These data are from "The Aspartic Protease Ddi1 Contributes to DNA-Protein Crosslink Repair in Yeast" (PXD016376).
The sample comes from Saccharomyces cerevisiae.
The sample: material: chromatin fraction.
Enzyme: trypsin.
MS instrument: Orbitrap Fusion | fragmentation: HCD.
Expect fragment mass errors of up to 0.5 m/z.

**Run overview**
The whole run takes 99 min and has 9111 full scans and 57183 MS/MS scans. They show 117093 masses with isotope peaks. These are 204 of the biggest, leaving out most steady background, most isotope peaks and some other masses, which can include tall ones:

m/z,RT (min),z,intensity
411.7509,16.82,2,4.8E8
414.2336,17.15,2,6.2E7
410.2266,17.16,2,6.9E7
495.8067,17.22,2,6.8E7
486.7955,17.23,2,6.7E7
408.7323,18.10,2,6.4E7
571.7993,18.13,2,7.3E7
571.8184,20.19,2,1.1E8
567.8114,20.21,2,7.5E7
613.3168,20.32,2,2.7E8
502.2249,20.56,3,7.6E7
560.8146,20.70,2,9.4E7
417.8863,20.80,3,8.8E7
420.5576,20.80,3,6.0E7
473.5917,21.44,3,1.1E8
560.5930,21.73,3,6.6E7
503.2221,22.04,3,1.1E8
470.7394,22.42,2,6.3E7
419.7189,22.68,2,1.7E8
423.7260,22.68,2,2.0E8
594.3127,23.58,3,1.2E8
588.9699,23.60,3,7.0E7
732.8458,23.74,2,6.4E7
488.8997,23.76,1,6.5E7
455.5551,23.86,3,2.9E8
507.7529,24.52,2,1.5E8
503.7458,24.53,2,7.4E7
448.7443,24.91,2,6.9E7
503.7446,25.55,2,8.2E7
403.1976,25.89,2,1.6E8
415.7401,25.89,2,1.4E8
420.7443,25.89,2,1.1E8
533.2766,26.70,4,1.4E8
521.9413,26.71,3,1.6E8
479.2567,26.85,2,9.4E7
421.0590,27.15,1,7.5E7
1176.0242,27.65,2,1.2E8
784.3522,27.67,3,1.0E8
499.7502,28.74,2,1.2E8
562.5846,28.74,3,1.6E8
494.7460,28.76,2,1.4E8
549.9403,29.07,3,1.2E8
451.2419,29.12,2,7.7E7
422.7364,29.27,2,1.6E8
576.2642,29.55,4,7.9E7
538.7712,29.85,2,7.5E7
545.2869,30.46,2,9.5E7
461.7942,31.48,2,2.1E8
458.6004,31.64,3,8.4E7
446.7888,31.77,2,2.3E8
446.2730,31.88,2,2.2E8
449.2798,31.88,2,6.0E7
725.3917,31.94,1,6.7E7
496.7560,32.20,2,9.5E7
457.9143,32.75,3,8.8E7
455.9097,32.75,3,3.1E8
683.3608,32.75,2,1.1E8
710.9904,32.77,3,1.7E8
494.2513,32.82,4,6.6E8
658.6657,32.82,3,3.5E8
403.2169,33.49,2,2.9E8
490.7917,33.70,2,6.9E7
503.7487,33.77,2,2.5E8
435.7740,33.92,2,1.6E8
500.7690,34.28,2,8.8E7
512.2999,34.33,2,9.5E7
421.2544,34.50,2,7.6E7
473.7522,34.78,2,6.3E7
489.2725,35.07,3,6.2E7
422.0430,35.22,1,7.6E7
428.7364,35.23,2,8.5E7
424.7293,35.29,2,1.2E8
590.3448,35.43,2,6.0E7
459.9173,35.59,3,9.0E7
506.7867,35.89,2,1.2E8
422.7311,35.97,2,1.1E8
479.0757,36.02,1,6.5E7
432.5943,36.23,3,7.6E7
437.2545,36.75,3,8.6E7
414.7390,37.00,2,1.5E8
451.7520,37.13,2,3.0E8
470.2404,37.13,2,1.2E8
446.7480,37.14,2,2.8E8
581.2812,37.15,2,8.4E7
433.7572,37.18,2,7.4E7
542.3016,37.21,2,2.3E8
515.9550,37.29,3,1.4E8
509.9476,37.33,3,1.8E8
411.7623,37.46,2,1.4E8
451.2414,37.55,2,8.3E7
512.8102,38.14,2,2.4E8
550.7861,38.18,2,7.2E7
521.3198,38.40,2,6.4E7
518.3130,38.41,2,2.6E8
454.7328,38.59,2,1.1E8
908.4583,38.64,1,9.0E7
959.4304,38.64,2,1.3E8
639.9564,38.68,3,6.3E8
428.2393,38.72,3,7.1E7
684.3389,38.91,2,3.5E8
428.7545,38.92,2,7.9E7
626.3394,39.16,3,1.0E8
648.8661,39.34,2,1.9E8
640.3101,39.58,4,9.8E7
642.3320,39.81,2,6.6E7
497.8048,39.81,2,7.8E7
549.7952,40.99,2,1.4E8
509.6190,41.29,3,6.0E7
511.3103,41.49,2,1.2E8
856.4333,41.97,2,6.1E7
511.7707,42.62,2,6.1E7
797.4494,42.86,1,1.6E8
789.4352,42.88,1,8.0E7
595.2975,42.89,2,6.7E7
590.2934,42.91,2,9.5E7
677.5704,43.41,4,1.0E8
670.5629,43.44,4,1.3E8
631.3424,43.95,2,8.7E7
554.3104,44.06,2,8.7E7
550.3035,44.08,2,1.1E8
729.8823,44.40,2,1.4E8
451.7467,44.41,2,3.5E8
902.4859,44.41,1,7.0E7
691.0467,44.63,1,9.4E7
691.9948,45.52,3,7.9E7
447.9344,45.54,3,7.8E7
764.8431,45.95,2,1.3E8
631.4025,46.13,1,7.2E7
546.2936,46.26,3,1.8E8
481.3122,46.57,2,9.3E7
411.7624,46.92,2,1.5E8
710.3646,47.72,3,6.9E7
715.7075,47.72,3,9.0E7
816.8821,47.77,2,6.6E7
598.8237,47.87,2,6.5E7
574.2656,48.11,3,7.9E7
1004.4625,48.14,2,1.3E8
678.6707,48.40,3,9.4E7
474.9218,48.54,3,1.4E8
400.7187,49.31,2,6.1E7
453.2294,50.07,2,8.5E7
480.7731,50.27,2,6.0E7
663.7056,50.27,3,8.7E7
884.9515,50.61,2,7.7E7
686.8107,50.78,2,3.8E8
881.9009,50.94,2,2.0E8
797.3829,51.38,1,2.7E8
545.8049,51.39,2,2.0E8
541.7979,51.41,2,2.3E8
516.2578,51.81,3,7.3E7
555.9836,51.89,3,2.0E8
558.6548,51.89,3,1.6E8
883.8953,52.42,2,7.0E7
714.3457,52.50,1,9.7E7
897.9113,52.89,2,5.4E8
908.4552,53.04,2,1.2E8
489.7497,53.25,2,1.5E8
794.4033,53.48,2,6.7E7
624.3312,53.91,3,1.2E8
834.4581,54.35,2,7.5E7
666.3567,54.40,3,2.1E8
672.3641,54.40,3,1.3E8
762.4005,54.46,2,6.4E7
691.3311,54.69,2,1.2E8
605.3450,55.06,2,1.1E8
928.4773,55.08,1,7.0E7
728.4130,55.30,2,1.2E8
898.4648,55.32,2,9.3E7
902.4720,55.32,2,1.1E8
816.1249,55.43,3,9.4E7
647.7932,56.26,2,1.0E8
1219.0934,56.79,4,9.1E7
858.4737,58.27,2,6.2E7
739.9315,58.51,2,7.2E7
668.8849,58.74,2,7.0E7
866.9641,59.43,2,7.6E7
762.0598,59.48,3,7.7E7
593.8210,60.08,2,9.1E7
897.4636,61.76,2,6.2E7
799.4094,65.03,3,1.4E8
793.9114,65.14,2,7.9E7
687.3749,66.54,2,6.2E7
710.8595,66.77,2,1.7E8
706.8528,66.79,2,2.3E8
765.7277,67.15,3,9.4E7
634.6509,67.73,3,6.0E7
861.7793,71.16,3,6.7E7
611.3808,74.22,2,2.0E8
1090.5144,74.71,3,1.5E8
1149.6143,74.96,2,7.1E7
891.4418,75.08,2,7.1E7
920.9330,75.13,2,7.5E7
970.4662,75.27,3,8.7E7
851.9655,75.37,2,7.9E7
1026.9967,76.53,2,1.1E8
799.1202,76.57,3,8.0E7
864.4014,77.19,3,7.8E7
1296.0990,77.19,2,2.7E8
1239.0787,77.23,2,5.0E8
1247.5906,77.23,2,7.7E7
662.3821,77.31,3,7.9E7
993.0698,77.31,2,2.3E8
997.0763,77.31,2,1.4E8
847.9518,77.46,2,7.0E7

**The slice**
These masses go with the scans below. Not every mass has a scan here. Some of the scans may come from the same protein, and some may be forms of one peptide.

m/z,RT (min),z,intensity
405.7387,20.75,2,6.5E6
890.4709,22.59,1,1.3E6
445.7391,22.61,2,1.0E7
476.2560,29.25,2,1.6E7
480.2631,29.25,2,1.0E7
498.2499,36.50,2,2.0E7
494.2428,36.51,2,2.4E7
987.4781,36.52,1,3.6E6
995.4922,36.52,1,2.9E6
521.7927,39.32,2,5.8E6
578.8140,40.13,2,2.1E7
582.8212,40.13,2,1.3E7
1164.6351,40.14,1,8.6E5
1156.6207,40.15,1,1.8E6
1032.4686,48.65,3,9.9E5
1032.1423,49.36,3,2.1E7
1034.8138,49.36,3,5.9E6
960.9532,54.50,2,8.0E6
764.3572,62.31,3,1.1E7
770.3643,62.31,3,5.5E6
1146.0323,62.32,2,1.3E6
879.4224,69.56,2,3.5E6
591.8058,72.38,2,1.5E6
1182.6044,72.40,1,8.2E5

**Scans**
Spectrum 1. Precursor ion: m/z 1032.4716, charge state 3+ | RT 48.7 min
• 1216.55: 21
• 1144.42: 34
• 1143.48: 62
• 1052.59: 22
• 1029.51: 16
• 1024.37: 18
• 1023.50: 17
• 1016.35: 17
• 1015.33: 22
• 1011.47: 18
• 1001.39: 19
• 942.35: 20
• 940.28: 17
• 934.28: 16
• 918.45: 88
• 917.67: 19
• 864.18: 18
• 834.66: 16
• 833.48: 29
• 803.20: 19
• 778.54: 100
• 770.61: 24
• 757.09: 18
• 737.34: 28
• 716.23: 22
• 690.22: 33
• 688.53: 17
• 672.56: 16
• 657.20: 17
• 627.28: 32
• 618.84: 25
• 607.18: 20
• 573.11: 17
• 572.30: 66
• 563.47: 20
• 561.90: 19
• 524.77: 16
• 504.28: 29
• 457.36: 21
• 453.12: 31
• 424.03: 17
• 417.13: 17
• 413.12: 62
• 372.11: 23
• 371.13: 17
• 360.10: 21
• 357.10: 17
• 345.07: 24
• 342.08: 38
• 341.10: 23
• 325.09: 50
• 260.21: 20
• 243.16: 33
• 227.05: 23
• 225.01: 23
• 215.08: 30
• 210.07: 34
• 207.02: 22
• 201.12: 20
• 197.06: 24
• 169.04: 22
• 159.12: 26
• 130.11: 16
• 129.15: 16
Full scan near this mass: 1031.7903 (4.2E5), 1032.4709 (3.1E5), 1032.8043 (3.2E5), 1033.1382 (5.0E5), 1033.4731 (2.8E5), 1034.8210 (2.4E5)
Fragment annotation: 778.54 = y14^2; 918.45 = y8; 572.30 = y10^2; 1143.48 = y10; 1144.42 = y10 M+1; 690.22 = y6; 243.16 = b2; 215.08 = a2; 504.28 = y4; 225.01 = b2-H2O; 372.11 = b3; 1216.55 = b11; 260.21 = y2; 803.20 = y7; 657.20 = b12^2; 371.13 = y3-H2O; 940.28 = y17^2; 129.15 = y1-H2O; 1029.51 = y9-NH3
Candidates:
1. ELESAAYDHAEPVQPEDAPQDIAN[Deamidated]DELK [90%]
Source protein: 3-isopropylmalate dehydratase (LEU1, P07264)

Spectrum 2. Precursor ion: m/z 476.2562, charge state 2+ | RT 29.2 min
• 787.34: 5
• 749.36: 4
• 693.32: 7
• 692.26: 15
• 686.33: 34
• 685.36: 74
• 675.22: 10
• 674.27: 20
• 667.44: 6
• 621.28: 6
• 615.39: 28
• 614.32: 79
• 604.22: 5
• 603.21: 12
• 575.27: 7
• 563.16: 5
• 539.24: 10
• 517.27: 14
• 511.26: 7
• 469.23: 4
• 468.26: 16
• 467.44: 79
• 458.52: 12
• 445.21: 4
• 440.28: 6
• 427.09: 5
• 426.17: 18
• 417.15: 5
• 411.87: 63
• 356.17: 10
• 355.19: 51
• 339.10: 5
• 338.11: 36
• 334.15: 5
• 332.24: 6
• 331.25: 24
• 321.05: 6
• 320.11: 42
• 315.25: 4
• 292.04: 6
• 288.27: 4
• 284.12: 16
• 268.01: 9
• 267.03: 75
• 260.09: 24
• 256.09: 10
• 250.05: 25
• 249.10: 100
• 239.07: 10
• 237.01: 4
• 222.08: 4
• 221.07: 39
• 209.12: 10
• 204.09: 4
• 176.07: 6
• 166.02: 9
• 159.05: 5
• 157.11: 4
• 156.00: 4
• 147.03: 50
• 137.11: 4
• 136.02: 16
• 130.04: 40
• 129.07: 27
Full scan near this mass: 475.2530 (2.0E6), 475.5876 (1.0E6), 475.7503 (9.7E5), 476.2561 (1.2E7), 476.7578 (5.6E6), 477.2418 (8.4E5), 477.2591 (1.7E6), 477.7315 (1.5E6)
Fragment annotation: 249.10 = b2-H2O; 614.32 = y5; 467.44 = p-H2O^2; 267.03 = b2; 685.36 = y6; 411.87 = y7^2; 147.03 = y1; 320.11 = b3-H2O; 130.04 = y1-NH3; 338.11 = b3; 686.33 = y6 M+1; 615.39 = y5 M+1; 129.07 = y1-H2O; 331.25 = y3; 260.09 = y2; 674.27 = b6-H2O; 692.26 = b6; 517.27 = y4; 603.21 = b5-H2O; 675.22 = b6-H2O M+1; 239.07 = a2; 693.32 = b6 M+1; 621.28 = b5; 417.15 = b4-H2O; 604.22 = b5-H2O M+1; 159.05 = Imm-W; 787.34 = b7-H2O
Candidates:
1. EHAPWALK [99%]
Source protein: 3-isopropylmalate dehydratase (LEU1, P07264)

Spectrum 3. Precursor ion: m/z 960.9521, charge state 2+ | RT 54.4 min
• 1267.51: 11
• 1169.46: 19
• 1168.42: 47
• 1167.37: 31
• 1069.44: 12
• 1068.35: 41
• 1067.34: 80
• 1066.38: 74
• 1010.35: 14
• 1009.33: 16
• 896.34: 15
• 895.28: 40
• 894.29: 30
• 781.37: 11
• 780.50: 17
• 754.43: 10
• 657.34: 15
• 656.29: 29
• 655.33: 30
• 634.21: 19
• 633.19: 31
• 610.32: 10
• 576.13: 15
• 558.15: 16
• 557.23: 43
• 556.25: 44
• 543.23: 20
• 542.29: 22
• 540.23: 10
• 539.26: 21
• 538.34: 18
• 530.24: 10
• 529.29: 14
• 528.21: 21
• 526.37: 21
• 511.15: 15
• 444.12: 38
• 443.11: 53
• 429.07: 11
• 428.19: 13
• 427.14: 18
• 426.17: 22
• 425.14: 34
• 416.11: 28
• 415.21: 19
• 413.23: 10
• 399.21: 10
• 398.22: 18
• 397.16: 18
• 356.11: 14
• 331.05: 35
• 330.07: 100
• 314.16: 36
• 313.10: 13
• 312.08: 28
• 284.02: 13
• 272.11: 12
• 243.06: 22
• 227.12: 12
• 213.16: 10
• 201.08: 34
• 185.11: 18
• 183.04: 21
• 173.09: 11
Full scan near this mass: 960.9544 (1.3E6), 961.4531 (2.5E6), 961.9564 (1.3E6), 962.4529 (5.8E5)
Fragment annotation: 330.07 = b3; 1066.38 = y10; 443.11 = b4; 556.25 = b5; 201.08 = b2; 425.14 = b4-H2O; 1167.37 = y11; 633.19 = y6; 655.33 = b6; 894.29 = y8; 312.08 = b3-H2O; 416.11 = y4; 183.04 = b2-H2O; 528.21 = a5; 415.21 = a4; 185.11 = y1; 1009.33 = y9; 576.13 = y5; 272.11 = y2; 173.09 = a2; 754.43 = b7
Candidates:
1. EAEILVVTGDNFGC[Carbamidomethyl]GSSR[Label:13C(6)15N(4)] [99%]
Source protein: 3-isopropylmalate dehydratase (LEU1, P07264)

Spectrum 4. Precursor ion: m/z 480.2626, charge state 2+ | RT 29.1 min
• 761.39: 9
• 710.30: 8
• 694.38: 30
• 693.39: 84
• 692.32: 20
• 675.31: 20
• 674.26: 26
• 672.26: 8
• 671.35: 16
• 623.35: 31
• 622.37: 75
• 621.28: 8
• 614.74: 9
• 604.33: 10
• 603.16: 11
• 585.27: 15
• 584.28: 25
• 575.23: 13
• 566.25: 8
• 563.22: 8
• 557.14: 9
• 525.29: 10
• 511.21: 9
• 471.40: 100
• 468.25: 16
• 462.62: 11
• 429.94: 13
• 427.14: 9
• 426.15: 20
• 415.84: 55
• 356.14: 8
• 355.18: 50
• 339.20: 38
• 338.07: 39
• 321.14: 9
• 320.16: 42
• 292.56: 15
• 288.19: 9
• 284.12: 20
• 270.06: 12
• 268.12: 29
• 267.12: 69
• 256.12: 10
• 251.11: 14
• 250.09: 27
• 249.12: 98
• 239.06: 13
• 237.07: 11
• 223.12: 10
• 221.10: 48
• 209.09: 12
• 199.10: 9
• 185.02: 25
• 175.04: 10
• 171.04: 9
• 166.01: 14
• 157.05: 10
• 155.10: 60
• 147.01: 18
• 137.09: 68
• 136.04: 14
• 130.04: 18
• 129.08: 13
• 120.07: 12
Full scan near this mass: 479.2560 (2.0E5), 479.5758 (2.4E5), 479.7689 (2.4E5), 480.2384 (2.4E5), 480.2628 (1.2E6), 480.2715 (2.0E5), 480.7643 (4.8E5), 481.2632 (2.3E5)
Against scan 2, the neutral mass is about 8.01 Da heavier. Recurring here: scan 2's b2, b3, b5 and b6. Shifted by that mass, divided by the ion's charge: scan 2's y1 to 155.10, y4 to 525.29, y5 to 622.37, y6 to 693.39, y7^2 to 415.84.
Fragment annotation: 471.40 = p-H2O^2; 249.12 = b2-H2O; 693.39 = y6; 622.37 = y5; 267.12 = b2; 137.09 = y1-H2O; 155.10 = y1; 415.84 = y7^2; 320.16 = b3-H2O; 338.07 = b3; 623.35 = y5 M+1; 694.38 = y6 M+1; 674.26 = b6-H2O; 692.32 = b6; 239.06 = a2; 525.29 = y4; 621.28 = b5
Candidates:
1. EHAPWALK[Label:13C(6)15N(2)] [99%]
Source protein: 3-isopropylmalate dehydratase (LEU1, P07264)

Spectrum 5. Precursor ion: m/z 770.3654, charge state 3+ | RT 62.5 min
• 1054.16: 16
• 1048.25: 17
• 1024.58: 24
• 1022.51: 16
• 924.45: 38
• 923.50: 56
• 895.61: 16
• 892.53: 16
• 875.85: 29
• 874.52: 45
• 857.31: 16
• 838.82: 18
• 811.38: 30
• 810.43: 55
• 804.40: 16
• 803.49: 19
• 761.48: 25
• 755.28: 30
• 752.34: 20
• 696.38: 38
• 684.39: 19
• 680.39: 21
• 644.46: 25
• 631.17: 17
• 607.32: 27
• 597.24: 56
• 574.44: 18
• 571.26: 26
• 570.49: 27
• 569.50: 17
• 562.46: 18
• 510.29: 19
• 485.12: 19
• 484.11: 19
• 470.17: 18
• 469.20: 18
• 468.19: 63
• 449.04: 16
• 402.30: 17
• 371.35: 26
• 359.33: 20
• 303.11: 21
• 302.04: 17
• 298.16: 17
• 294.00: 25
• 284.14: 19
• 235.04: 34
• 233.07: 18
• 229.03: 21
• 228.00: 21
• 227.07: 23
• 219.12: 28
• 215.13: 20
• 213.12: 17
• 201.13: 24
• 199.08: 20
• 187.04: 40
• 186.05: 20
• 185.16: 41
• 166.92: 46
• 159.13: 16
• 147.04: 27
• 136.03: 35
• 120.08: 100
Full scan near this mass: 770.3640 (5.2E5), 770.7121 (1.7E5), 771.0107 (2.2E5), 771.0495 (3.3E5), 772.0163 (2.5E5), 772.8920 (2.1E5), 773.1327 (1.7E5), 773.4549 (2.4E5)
Fragment annotation: 120.08 = Imm-F; 468.19 = y3; 597.24 = y4; 923.50 = y7; 810.43 = y6; 185.16 = y1; 696.38 = y5; 811.38 = y6 M+1; 371.35 = y2; 644.46 = b11^2; 469.20 = y3 M+1; 213.12 = b2-H2O; 159.13 = Imm-W; 1054.16 = b18-H2O^2; 1022.51 = y8
Candidates:
1. DDQGK[Label:13C(6)15N(2)]DQETDFVLNVEPWR[Label:13C(6)15N(4)] [99%]
Source protein: 3-isopropylmalate dehydratase (LEU1, P07264)

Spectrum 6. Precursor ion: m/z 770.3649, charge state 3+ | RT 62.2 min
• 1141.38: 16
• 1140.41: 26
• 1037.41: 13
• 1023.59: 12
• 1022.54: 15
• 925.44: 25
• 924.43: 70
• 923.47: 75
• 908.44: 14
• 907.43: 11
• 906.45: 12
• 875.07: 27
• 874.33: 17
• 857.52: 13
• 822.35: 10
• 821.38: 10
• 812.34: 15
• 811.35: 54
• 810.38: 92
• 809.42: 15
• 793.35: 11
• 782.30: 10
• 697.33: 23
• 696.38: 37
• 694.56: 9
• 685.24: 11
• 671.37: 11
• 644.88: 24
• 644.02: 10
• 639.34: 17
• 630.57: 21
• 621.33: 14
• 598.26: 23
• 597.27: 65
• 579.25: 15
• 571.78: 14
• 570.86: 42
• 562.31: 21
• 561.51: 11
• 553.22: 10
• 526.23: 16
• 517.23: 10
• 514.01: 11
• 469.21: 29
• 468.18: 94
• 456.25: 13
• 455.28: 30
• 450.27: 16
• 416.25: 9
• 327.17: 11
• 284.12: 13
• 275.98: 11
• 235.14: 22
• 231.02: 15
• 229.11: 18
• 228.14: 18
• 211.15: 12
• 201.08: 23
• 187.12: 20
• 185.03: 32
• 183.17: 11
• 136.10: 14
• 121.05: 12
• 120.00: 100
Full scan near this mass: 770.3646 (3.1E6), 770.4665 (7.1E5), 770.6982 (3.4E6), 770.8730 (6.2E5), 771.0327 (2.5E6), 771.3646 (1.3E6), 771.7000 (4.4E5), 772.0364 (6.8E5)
The same precursor as scan 5 and at about the same time. The peaks in common include that scan's y1, y3, y4, y5, y6, y7 and y8.
Fragment annotation: 120.00 = Imm-F; 468.18 = y3; 810.38 = y6; 923.47 = y7; 597.27 = y4; 811.35 = y6 M+1; 570.86 = b10^2; 696.38 = y5; 185.03 = y1; 469.21 = y3 M+1; 1140.41 = b10; 598.26 = y4 M+1; 1141.38 = b10 M+1; 450.27 = y3-H2O; 579.25 = y4-H2O; 1022.54 = y8; 231.02 = b2; 906.45 = y7-NH3; 1023.59 = y8 M+1; 793.35 = y6-NH3; 416.25 = b4
Candidates:
1. DDQGK[Label:13C(6)15N(2)]DQETDFVLNVEPWR[Label:13C(6)15N(4)] [99%]
Source protein: 3-isopropylmalate dehydratase (LEU1, P07264)

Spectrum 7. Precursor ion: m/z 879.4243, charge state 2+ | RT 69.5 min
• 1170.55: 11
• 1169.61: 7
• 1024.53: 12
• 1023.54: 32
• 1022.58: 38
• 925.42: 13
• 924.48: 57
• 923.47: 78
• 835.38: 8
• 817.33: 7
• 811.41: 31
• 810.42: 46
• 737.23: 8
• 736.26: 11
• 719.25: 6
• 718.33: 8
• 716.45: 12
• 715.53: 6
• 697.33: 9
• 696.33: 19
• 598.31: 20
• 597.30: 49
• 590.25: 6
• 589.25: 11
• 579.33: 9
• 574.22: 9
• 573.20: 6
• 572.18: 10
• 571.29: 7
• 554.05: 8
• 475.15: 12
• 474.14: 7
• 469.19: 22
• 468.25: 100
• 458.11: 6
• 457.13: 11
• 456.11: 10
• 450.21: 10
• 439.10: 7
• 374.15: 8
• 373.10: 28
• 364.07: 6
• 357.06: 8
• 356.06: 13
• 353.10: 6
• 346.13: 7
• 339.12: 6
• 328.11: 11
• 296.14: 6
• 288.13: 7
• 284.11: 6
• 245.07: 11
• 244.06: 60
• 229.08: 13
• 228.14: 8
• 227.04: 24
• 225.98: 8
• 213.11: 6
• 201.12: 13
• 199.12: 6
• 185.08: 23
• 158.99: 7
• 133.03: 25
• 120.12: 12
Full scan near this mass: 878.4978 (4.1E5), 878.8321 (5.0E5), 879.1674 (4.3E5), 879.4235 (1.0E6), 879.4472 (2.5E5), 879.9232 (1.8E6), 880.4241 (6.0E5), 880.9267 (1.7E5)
Compared with scan 6, the neutral mass is about 551.24 Da lighter. Shared peaks include scan 6's y1, y3, y4, y5, y6, y7 and y8. Moved by the same mass: scan 6's b10 to 589.25 (b5 here).
Fragment annotation: 468.25 = y3; 923.47 = y7; 244.06 = b2; 924.48 = y7 M+1; 597.30 = y4; 810.42 = y6; 1022.58 = y8; 811.41 = y6 M+1; 373.10 = b3; 227.04 = b2-NH3; 185.08 = y1; 469.19 = y3 M+1; 598.31 = y4 M+1; 696.33 = y5; 356.06 = b3-NH3; 120.12 = Imm-F; 589.25 = b5; 457.13 = b4-NH3; 736.26 = b6; 450.21 = y3-H2O; 456.11 = b4-H2O; 572.18 = b5-NH3; 579.33 = y4-H2O; 697.33 = y5 M+1; 225.98 = b2-H2O; 374.15 = b3 M+1; 718.33 = b6-H2O; 835.38 = b7; 1169.61 = y9; 474.14 = b4; 158.99 = Imm-W; 571.29 = b5-H2O; 817.33 = b7-H2O; 353.10 = y2-H2O
Candidates:
1. DQETDFVLNVEPWR[Label:13C(6)15N(4)] [99%]
Source protein: 3-isopropylmalate dehydratase (LEU1, P07264)

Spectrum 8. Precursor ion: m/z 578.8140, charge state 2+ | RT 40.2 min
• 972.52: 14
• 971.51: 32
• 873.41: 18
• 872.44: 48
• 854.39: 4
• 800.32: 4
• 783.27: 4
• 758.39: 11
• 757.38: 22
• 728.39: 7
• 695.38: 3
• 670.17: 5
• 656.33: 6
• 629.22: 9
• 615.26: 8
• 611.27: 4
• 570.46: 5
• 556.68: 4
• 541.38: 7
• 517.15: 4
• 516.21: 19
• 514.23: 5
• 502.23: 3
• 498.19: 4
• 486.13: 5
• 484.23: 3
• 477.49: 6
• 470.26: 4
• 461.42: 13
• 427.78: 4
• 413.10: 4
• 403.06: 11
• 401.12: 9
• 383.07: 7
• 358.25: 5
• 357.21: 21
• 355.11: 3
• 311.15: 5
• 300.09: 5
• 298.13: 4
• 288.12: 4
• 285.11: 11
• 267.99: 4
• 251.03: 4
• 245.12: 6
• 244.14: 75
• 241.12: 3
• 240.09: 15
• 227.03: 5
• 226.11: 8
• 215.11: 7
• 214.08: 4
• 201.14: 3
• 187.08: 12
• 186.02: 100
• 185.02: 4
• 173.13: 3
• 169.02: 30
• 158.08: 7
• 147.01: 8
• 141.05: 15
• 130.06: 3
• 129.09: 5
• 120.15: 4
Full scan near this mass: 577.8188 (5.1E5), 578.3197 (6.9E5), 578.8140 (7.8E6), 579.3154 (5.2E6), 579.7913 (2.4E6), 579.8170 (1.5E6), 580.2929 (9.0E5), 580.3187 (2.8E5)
Fragment annotation: 186.02 = b2; 244.14 = y2; 872.44 = y8; 971.51 = y9; 169.02 = b2-NH3; 757.38 = y7; 357.21 = y3; 873.41 = y8 M+1; 972.52 = y9 M+1; 758.39 = y7 M+1; 285.11 = b3; 226.11 = y2-H2O; 147.01 = y1; 158.08 = a2; 383.07 = b4-NH3; 541.38 = y5; 656.33 = y6; 129.09 = y1-H2O; 358.25 = y3 M+1; 670.17 = b7-NH3; 854.39 = y8-H2O; 783.27 = b8-NH3; 470.26 = y4; 800.32 = b8; 484.23 = b5-NH3
Candidates:
1. ANVDTDAIIPK [99%]
Source protein: 3-isopropylmalate dehydratase (LEU1, P07264)

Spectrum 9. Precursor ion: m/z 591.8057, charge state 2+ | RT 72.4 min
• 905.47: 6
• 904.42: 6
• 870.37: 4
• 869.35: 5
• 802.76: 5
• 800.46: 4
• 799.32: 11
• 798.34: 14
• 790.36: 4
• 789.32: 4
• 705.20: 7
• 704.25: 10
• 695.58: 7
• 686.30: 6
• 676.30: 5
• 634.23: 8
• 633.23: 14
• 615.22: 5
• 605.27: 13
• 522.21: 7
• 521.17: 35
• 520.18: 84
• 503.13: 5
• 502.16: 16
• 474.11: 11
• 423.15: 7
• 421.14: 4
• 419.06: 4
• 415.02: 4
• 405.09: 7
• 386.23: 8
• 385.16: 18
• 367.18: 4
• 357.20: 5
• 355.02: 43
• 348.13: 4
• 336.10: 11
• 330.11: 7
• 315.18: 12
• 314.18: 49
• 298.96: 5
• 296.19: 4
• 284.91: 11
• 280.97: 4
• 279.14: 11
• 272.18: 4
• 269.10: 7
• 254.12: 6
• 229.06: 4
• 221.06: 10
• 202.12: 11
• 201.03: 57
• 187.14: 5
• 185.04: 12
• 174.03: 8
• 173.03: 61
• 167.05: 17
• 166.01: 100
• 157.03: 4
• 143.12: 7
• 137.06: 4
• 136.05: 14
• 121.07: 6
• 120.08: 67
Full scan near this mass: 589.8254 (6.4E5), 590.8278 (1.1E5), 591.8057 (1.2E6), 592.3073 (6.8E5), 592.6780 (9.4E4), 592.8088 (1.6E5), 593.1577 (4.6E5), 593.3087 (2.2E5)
Fragment annotation: 166.01 = y1; 120.08 = Imm-F; 173.03 = a2; 201.03 = b2; 314.18 = b3; 385.16 = b4; 136.05 = Imm-Y; 798.34 = y7; 279.14 = y2; 904.42 = b9; 357.20 = a4; 869.35 = y8; 296.19 = b3-H2O; 367.18 = b4-H2O; 789.32 = b8
Candidates:
1. SIIAPSYGDIF [98%]
Source protein: 3-isopropylmalate dehydratase (LEU1, P07264)

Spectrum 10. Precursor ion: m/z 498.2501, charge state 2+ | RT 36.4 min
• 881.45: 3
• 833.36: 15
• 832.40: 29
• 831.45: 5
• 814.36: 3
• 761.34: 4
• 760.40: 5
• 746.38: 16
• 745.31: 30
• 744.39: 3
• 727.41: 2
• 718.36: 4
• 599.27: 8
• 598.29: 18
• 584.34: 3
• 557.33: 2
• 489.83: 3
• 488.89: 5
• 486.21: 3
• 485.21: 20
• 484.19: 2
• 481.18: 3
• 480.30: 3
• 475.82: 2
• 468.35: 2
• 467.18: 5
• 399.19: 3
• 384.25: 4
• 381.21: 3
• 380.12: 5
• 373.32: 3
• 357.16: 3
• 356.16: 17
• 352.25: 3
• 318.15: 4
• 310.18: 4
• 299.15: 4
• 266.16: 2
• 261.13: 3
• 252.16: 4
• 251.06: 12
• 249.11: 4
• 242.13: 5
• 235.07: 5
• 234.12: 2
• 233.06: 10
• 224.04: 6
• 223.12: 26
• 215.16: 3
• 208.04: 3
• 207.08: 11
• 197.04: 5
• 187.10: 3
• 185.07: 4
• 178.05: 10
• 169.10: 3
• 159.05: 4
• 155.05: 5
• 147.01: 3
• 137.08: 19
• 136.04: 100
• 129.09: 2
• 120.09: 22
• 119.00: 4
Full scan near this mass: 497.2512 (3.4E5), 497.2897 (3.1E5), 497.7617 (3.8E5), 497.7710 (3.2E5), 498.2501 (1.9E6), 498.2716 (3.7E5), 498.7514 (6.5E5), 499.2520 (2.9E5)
Fragment annotation: 745.31 = y7; 832.40 = y8; 223.12 = a2; 120.09 = Imm-F; 485.21 = y5; 598.29 = y6; 356.16 = y4; 746.38 = y7 M+1; 833.36 = y8 M+1; 251.06 = b2; 233.06 = b2-H2O; 599.27 = y6 M+1; 467.18 = y5-H2O; 155.05 = y1; 242.13 = y2; 380.12 = b3-H2O; 299.15 = y3; 357.16 = y4 M+1; 486.21 = y5 M+1; 814.36 = y8-H2O; 727.41 = y7-H2O; 468.35 = y5-H2O M+1
Candidates:
1. YSFLEGGSK[Label:13C(6)15N(2)] [99%]
Source protein: 3-isopropylmalate dehydratase (LEU1, P07264)

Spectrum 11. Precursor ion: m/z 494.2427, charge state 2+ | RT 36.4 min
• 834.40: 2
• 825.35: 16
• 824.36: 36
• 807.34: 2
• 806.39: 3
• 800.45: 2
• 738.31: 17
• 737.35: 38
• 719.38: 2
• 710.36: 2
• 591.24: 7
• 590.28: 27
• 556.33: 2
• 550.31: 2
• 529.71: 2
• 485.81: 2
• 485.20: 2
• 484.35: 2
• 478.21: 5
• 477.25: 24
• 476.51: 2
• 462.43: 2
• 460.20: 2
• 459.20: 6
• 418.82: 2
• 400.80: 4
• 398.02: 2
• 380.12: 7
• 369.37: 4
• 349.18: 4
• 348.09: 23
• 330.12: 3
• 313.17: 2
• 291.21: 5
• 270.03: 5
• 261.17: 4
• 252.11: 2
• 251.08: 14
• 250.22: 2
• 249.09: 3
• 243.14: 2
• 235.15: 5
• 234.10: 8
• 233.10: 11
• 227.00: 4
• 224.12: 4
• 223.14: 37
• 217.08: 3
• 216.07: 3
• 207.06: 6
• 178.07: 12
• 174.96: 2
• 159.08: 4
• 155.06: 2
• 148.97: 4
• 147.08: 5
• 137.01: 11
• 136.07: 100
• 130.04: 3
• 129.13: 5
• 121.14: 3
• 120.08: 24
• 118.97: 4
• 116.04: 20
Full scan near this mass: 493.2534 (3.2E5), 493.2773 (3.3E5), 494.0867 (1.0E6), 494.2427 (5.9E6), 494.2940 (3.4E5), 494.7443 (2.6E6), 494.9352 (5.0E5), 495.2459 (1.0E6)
Against scan 10, the neutral mass is about 8.01 Da lighter. Shared peaks include that scan's b2. Shifted by that mass: that scan's y1 to 147.08, y3 to 291.21, y4 to 348.09, y5 to 477.25, y6 to 590.28.
Fragment annotation: 737.35 = y7; 223.14 = a2; 824.36 = y8; 590.28 = y6; 120.08 = Imm-F; 477.25 = y5; 348.09 = y4; 738.31 = y7 M+1; 825.35 = y8 M+1; 251.08 = b2; 233.10 = b2-H2O; 591.24 = y6 M+1; 380.12 = b3-H2O; 459.20 = y5-H2O; 478.21 = y5 M+1; 147.08 = y1; 291.21 = y3; 129.13 = y1-H2O; 330.12 = y4-H2O; 806.39 = y8-H2O; 217.08 = y2-NH3; 216.07 = y2-H2O; 719.38 = y7-H2O
Candidates:
1. YSFLEGGSK [99%]
Source protein: 3-isopropylmalate dehydratase (LEU1, P07264)

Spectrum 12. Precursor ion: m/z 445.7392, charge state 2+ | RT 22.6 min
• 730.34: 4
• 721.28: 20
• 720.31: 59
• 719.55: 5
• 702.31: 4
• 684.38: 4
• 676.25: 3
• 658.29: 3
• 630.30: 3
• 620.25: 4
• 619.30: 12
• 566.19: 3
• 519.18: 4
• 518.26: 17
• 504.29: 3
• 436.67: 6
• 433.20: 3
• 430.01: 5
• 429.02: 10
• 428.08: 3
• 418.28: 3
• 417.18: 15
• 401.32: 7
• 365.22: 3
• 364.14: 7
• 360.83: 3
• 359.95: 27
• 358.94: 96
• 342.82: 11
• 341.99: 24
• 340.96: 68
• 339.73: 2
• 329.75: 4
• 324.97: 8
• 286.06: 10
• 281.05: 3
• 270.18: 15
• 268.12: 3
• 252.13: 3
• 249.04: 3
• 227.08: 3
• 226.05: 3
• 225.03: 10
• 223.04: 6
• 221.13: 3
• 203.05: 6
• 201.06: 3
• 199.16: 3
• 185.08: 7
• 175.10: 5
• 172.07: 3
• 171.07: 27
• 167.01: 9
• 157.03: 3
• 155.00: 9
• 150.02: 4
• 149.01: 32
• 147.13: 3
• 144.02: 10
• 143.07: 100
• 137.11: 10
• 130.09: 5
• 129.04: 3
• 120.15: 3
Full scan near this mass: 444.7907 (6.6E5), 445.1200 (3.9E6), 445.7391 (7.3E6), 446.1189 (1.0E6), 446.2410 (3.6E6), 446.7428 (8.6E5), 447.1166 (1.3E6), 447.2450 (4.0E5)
Fragment annotation: 143.07 = a2; 720.31 = y6; 171.07 = b2; 721.28 = y6 M+1; 518.26 = y4; 417.18 = y3; 270.18 = y2; 619.30 = y5; 137.11 = y1-H2O; 155.00 = y1; 702.31 = y6-H2O; 519.18 = y4 M+1; 620.25 = y5 M+1; 120.15 = Imm-F; 418.28 = y3 M+1; 252.13 = y2-H2O
Candidates:
1. AVTTTFDK[Label:13C(6)15N(2)] [99%]
Source protein: 3-isopropylmalate dehydratase (LEU1, P07264)

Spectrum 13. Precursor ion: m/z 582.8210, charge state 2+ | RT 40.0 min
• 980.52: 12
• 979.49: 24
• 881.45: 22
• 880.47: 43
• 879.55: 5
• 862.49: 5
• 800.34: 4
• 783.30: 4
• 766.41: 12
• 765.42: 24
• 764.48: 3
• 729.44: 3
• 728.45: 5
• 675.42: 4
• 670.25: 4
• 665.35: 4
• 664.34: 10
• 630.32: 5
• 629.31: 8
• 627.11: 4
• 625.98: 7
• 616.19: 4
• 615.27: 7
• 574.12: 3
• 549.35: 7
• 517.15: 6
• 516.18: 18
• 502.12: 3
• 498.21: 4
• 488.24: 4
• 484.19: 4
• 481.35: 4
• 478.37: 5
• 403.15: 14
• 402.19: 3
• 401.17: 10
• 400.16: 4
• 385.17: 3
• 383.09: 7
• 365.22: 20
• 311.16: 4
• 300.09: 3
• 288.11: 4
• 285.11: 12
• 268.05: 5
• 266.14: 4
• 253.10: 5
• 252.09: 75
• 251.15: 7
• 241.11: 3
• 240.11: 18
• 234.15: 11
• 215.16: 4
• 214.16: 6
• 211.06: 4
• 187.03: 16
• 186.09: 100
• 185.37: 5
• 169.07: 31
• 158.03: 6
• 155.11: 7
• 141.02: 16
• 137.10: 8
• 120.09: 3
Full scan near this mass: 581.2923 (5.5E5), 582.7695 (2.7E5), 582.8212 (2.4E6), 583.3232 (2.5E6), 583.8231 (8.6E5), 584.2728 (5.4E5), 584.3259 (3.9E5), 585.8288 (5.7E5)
Compared with scan 8, the neutral mass is about 8.01 Da heavier. Recurring here: that scan's b2, b3 and b8. Moved by the same mass: that scan's y1 to 155.11, y2 to 252.09, y3 to 365.22, y4 to 478.37, y5 to 549.35.
Fragment annotation: 186.09 = b2; 252.09 = y2; 880.47 = y8; 169.07 = b2-NH3; 979.49 = y9; 765.42 = y7; 881.45 = y8 M+1; 365.22 = y3; 980.52 = y9 M+1; 285.11 = b3; 766.41 = y7 M+1; 234.15 = y2-H2O; 664.34 = y6; 137.10 = y1-H2O; 155.11 = y1; 549.35 = y5; 383.09 = b4-NH3; 158.03 = a2; 478.37 = y4; 268.05 = b3-NH3; 862.49 = y8-H2O; 670.25 = b7-NH3; 616.19 = b6; 800.34 = b8; 400.16 = b4; 484.19 = b5-NH3; 783.30 = b8-NH3; 665.35 = y6 M+1
Candidates:
1. ANVDTDAIIPK[Label:13C(6)15N(2)] [99%]
Source protein: 3-isopropylmalate dehydratase (LEU1, P07264)

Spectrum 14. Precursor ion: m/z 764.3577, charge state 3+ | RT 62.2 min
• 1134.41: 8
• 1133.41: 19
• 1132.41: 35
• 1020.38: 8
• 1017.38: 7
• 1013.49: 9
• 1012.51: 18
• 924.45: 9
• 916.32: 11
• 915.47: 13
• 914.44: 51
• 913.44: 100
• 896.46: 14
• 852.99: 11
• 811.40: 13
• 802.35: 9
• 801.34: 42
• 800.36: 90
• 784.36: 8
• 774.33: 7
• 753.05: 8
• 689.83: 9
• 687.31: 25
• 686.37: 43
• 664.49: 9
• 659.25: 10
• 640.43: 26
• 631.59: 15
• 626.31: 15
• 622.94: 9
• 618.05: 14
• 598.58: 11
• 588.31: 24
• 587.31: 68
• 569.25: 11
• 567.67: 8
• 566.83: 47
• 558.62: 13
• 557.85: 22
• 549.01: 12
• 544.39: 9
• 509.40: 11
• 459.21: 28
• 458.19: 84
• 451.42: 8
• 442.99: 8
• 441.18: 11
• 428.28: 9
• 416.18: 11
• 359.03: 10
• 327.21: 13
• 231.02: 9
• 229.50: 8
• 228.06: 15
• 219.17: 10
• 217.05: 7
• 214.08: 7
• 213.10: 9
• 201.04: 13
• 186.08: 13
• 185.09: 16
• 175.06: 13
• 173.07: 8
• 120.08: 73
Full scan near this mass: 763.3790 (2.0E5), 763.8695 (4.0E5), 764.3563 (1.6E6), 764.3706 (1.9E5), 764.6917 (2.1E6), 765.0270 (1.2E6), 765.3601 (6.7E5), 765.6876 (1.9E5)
Fragment annotation: 913.44 = y7; 800.36 = y6; 458.19 = y3; 120.08 = Imm-F; 587.31 = y4; 914.44 = y7 M+1; 566.83 = b10^2; 686.37 = y5; 801.34 = y6 M+1; 1132.41 = b10; 459.21 = y3 M+1; 640.43 = b11^2; 687.31 = y5 M+1; 588.31 = y4 M+1; 557.85 = b10-H2O^2; 1133.41 = b10 M+1; 1012.51 = y8; 896.46 = y7-NH3; 175.06 = y1; 509.40 = b9^2; 416.18 = b4; 441.18 = y3-NH3; 569.25 = y4-H2O; 852.99 = b15^2; 659.25 = b6; 359.03 = b3; 231.02 = b2; 1013.49 = y8 M+1; 213.10 = b2-H2O; 689.83 = b12^2; 753.05 = y12^2; 229.50 = y3^2; 1017.38 = b9
Candidates:
1. DDQGKDQETDFVLNVEPWR [99%]
Source protein: 3-isopropylmalate dehydratase (LEU1, P07264)

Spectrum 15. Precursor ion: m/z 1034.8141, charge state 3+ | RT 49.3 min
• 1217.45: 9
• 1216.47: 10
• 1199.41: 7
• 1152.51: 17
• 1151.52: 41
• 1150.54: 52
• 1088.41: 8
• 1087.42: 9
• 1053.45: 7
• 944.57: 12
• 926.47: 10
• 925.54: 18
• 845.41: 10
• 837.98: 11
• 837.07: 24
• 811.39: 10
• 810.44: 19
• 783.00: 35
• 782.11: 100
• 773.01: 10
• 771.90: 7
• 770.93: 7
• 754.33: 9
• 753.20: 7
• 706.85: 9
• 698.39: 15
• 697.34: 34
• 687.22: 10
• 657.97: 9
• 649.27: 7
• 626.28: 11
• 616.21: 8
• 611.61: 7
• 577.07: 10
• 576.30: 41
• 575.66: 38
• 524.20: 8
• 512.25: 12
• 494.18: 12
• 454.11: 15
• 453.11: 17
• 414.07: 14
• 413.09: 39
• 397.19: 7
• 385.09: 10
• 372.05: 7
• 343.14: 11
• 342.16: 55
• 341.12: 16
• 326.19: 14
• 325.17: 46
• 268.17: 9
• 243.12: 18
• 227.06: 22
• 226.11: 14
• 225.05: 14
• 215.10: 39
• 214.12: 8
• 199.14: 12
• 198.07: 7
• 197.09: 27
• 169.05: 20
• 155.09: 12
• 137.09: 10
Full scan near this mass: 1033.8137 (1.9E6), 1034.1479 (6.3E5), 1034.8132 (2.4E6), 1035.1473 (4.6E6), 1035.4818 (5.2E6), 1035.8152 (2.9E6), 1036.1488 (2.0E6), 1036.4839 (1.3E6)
Against scan 1, this peptide measures about 7.03 Da heavier. Shared peaks include that scan's b2, b3 and b11. Shifted by that mass, divided by the ion's charge: scan 1's y6 to 697.34, y7 to 810.44, y8 to 925.54, y10 to 1150.54, y10^2 to 575.66.
Fragment annotation: 782.11 = y14^2; 1150.54 = y10; 1151.52 = y10 M+1; 215.10 = a2; 575.66 = y10^2; 697.34 = y6; 837.07 = y15-H2O^2; 810.44 = y7; 925.54 = y8; 243.12 = b2; 698.39 = y6 M+1; 225.05 = b2-H2O; 494.18 = y4-H2O; 155.09 = y1; 199.14 = y3^2; 512.25 = y4; 626.28 = y5; 811.39 = y7 M+1; 926.47 = y8 M+1; 137.09 = y1-H2O; 1216.47 = b11; 773.01 = y14-H2O^2; 268.17 = y2; 706.85 = b13^2; 1217.45 = b11 M+1; 1087.42 = b10; 611.61 = y11^2; 1053.45 = y9; 397.19 = y3; 770.93 = b14^2; 372.05 = b3
Candidates:
1. ELESAAYDHAEPVQPEDAPQDIANDELK[Label:13C(6)15N(2)] [99%]
Source protein: 3-isopropylmalate dehydratase (LEU1, P07264)

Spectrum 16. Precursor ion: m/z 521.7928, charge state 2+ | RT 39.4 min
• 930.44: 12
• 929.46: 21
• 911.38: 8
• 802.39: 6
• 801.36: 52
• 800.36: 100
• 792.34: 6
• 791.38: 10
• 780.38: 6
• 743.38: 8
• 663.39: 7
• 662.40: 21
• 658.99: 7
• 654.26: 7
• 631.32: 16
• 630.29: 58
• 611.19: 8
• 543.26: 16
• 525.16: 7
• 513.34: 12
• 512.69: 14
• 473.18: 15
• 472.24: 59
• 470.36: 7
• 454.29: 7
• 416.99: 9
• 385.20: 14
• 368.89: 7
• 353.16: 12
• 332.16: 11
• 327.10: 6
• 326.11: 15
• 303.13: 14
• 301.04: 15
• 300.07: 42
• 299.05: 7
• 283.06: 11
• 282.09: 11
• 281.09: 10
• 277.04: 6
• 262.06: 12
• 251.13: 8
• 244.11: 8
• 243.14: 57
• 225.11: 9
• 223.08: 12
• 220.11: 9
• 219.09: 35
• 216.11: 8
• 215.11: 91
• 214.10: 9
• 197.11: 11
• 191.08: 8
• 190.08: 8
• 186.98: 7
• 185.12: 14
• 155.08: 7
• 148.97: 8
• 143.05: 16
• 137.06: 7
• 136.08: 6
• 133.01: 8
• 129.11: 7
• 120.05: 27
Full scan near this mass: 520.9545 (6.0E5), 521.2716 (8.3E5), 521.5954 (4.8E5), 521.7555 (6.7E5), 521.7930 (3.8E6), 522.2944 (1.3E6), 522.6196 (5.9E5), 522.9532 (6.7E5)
Fragment annotation: 800.36 = y8; 215.11 = a2; 472.24 = y4; 630.29 = y6; 243.14 = b2; 801.36 = y8 M+1; 300.07 = b3; 929.46 = y9; 543.26 = y5; 631.32 = y6 M+1; 473.18 = y4 M+1; 385.20 = a4; 512.69 = p-H2O^2; 262.06 = y2; 930.44 = y9 M+1; 282.09 = b3-H2O; 225.11 = b2-H2O; 911.38 = y9-H2O; 743.38 = y7; 129.11 = y1-H2O; 454.29 = y4-H2O; 525.16 = y5-H2O
Candidates:
1. LEGISAPLDK [99%]
Source protein: 3-isopropylmalate dehydratase (LEU1, P07264)

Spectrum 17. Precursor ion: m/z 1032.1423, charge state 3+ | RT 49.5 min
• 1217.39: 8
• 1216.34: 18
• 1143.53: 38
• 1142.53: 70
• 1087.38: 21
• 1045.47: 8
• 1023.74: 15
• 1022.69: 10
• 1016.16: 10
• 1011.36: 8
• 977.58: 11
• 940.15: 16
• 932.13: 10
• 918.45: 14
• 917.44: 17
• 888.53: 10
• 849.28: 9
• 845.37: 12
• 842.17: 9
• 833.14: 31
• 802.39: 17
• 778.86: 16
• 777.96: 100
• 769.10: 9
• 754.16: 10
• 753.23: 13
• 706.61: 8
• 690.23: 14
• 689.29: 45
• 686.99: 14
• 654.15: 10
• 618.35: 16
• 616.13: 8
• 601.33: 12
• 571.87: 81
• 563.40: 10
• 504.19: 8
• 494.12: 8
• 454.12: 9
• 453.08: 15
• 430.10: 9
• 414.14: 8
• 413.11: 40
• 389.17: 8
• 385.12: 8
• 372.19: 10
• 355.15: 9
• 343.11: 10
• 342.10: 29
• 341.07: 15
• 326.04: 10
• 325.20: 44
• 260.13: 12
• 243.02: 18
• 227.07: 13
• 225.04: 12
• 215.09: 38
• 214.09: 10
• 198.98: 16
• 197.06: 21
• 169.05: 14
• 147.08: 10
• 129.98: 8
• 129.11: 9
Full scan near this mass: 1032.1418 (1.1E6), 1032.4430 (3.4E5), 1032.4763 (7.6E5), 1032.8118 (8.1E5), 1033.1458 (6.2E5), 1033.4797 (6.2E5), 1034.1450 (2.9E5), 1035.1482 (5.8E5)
Against scan 1, the neutral mass is about 0.99 Da lighter. The peaks in common include that scan's b2, b11, y2, y4, y10^2 and y17^2.
Fragment annotation: 777.96 = y14^2; 571.87 = y10^2; 1142.53 = y10; 689.29 = y6; 1143.53 = y10 M+1; 215.09 = a2; 1087.38 = b10; 1216.34 = b11; 243.02 = b2; 917.44 = y8; 802.39 = y7; 940.15 = y17^2; 618.35 = y5; 690.23 = y6 M+1; 601.33 = b6; 260.13 = y2; 225.04 = b2-H2O; 372.19 = b3 or y3-NH3; 147.08 = y1; 842.17 = y15^2; 1217.39 = b11 M+1; 504.19 = y4; 1045.47 = y9; 389.17 = y3; 706.61 = b13^2
Candidates:
1. ELESAAYDHAEPVQPEDAPQDIANDELK [99%]
Source protein: 3-isopropylmalate dehydratase (LEU1, P07264)

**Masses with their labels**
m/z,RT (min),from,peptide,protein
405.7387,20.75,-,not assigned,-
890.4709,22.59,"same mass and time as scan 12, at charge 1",AVTTTFDK[Label:13C(6)15N(2)],LEU1
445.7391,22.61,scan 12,AVTTTFDK[Label:13C(6)15N(2)],LEU1
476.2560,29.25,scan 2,EHAPWALK,LEU1
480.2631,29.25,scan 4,EHAPWALK[Label:13C(6)15N(2)],LEU1
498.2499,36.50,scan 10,YSFLEGGSK[Label:13C(6)15N(2)],LEU1
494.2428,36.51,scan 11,YSFLEGGSK,LEU1
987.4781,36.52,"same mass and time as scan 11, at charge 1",YSFLEGGSK,LEU1
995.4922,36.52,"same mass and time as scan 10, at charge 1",YSFLEGGSK[Label:13C(6)15N(2)],LEU1
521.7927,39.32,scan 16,LEGISAPLDK,LEU1
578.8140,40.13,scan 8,ANVDTDAIIPK,LEU1
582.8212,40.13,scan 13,ANVDTDAIIPK[Label:13C(6)15N(2)],LEU1
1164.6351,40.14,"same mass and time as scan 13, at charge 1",ANVDTDAIIPK[Label:13C(6)15N(2)],LEU1
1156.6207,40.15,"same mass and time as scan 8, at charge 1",ANVDTDAIIPK,LEU1
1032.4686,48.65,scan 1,ELESAAYDHAEPVQPEDAPQDIAN[Deamidated]DELK,LEU1
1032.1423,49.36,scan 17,ELESAAYDHAEPVQPEDAPQDIANDELK,LEU1
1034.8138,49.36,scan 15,ELESAAYDHAEPVQPEDAPQDIANDELK[Label:13C(6)15N(2)],LEU1
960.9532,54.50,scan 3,EAEILVVTGDNFGC[Carbamidomethyl]GSSR[Label:13C(6)15N(4)],LEU1
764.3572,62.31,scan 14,DDQGKDQETDFVLNVEPWR,LEU1
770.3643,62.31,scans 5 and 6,DDQGK[Label:13C(6)15N(2)]DQETDFVLNVEPWR[Label:13C(6)15N(4)],LEU1
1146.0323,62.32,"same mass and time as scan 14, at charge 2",DDQGKDQETDFVLNVEPWR,LEU1
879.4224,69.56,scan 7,DQETDFVLNVEPWR[Label:13C(6)15N(4)],LEU1
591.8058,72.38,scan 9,SIIAPSYGDIF,LEU1
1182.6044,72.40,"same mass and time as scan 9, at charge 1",SIIAPSYGDIF,LEU1

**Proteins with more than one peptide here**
- Scans 1, 2, 3, 4, 5, 6, 7, 8, 9, 10, 11, 12, 13, 14, 15, 16 and 17: 10 peptides of 3-isopropylmalate dehydratase (LEU1, P07264). These scans cover residues 500-527, 551-571, 595-639, 645-655, 747-755 and 767-774 of its 779 residues.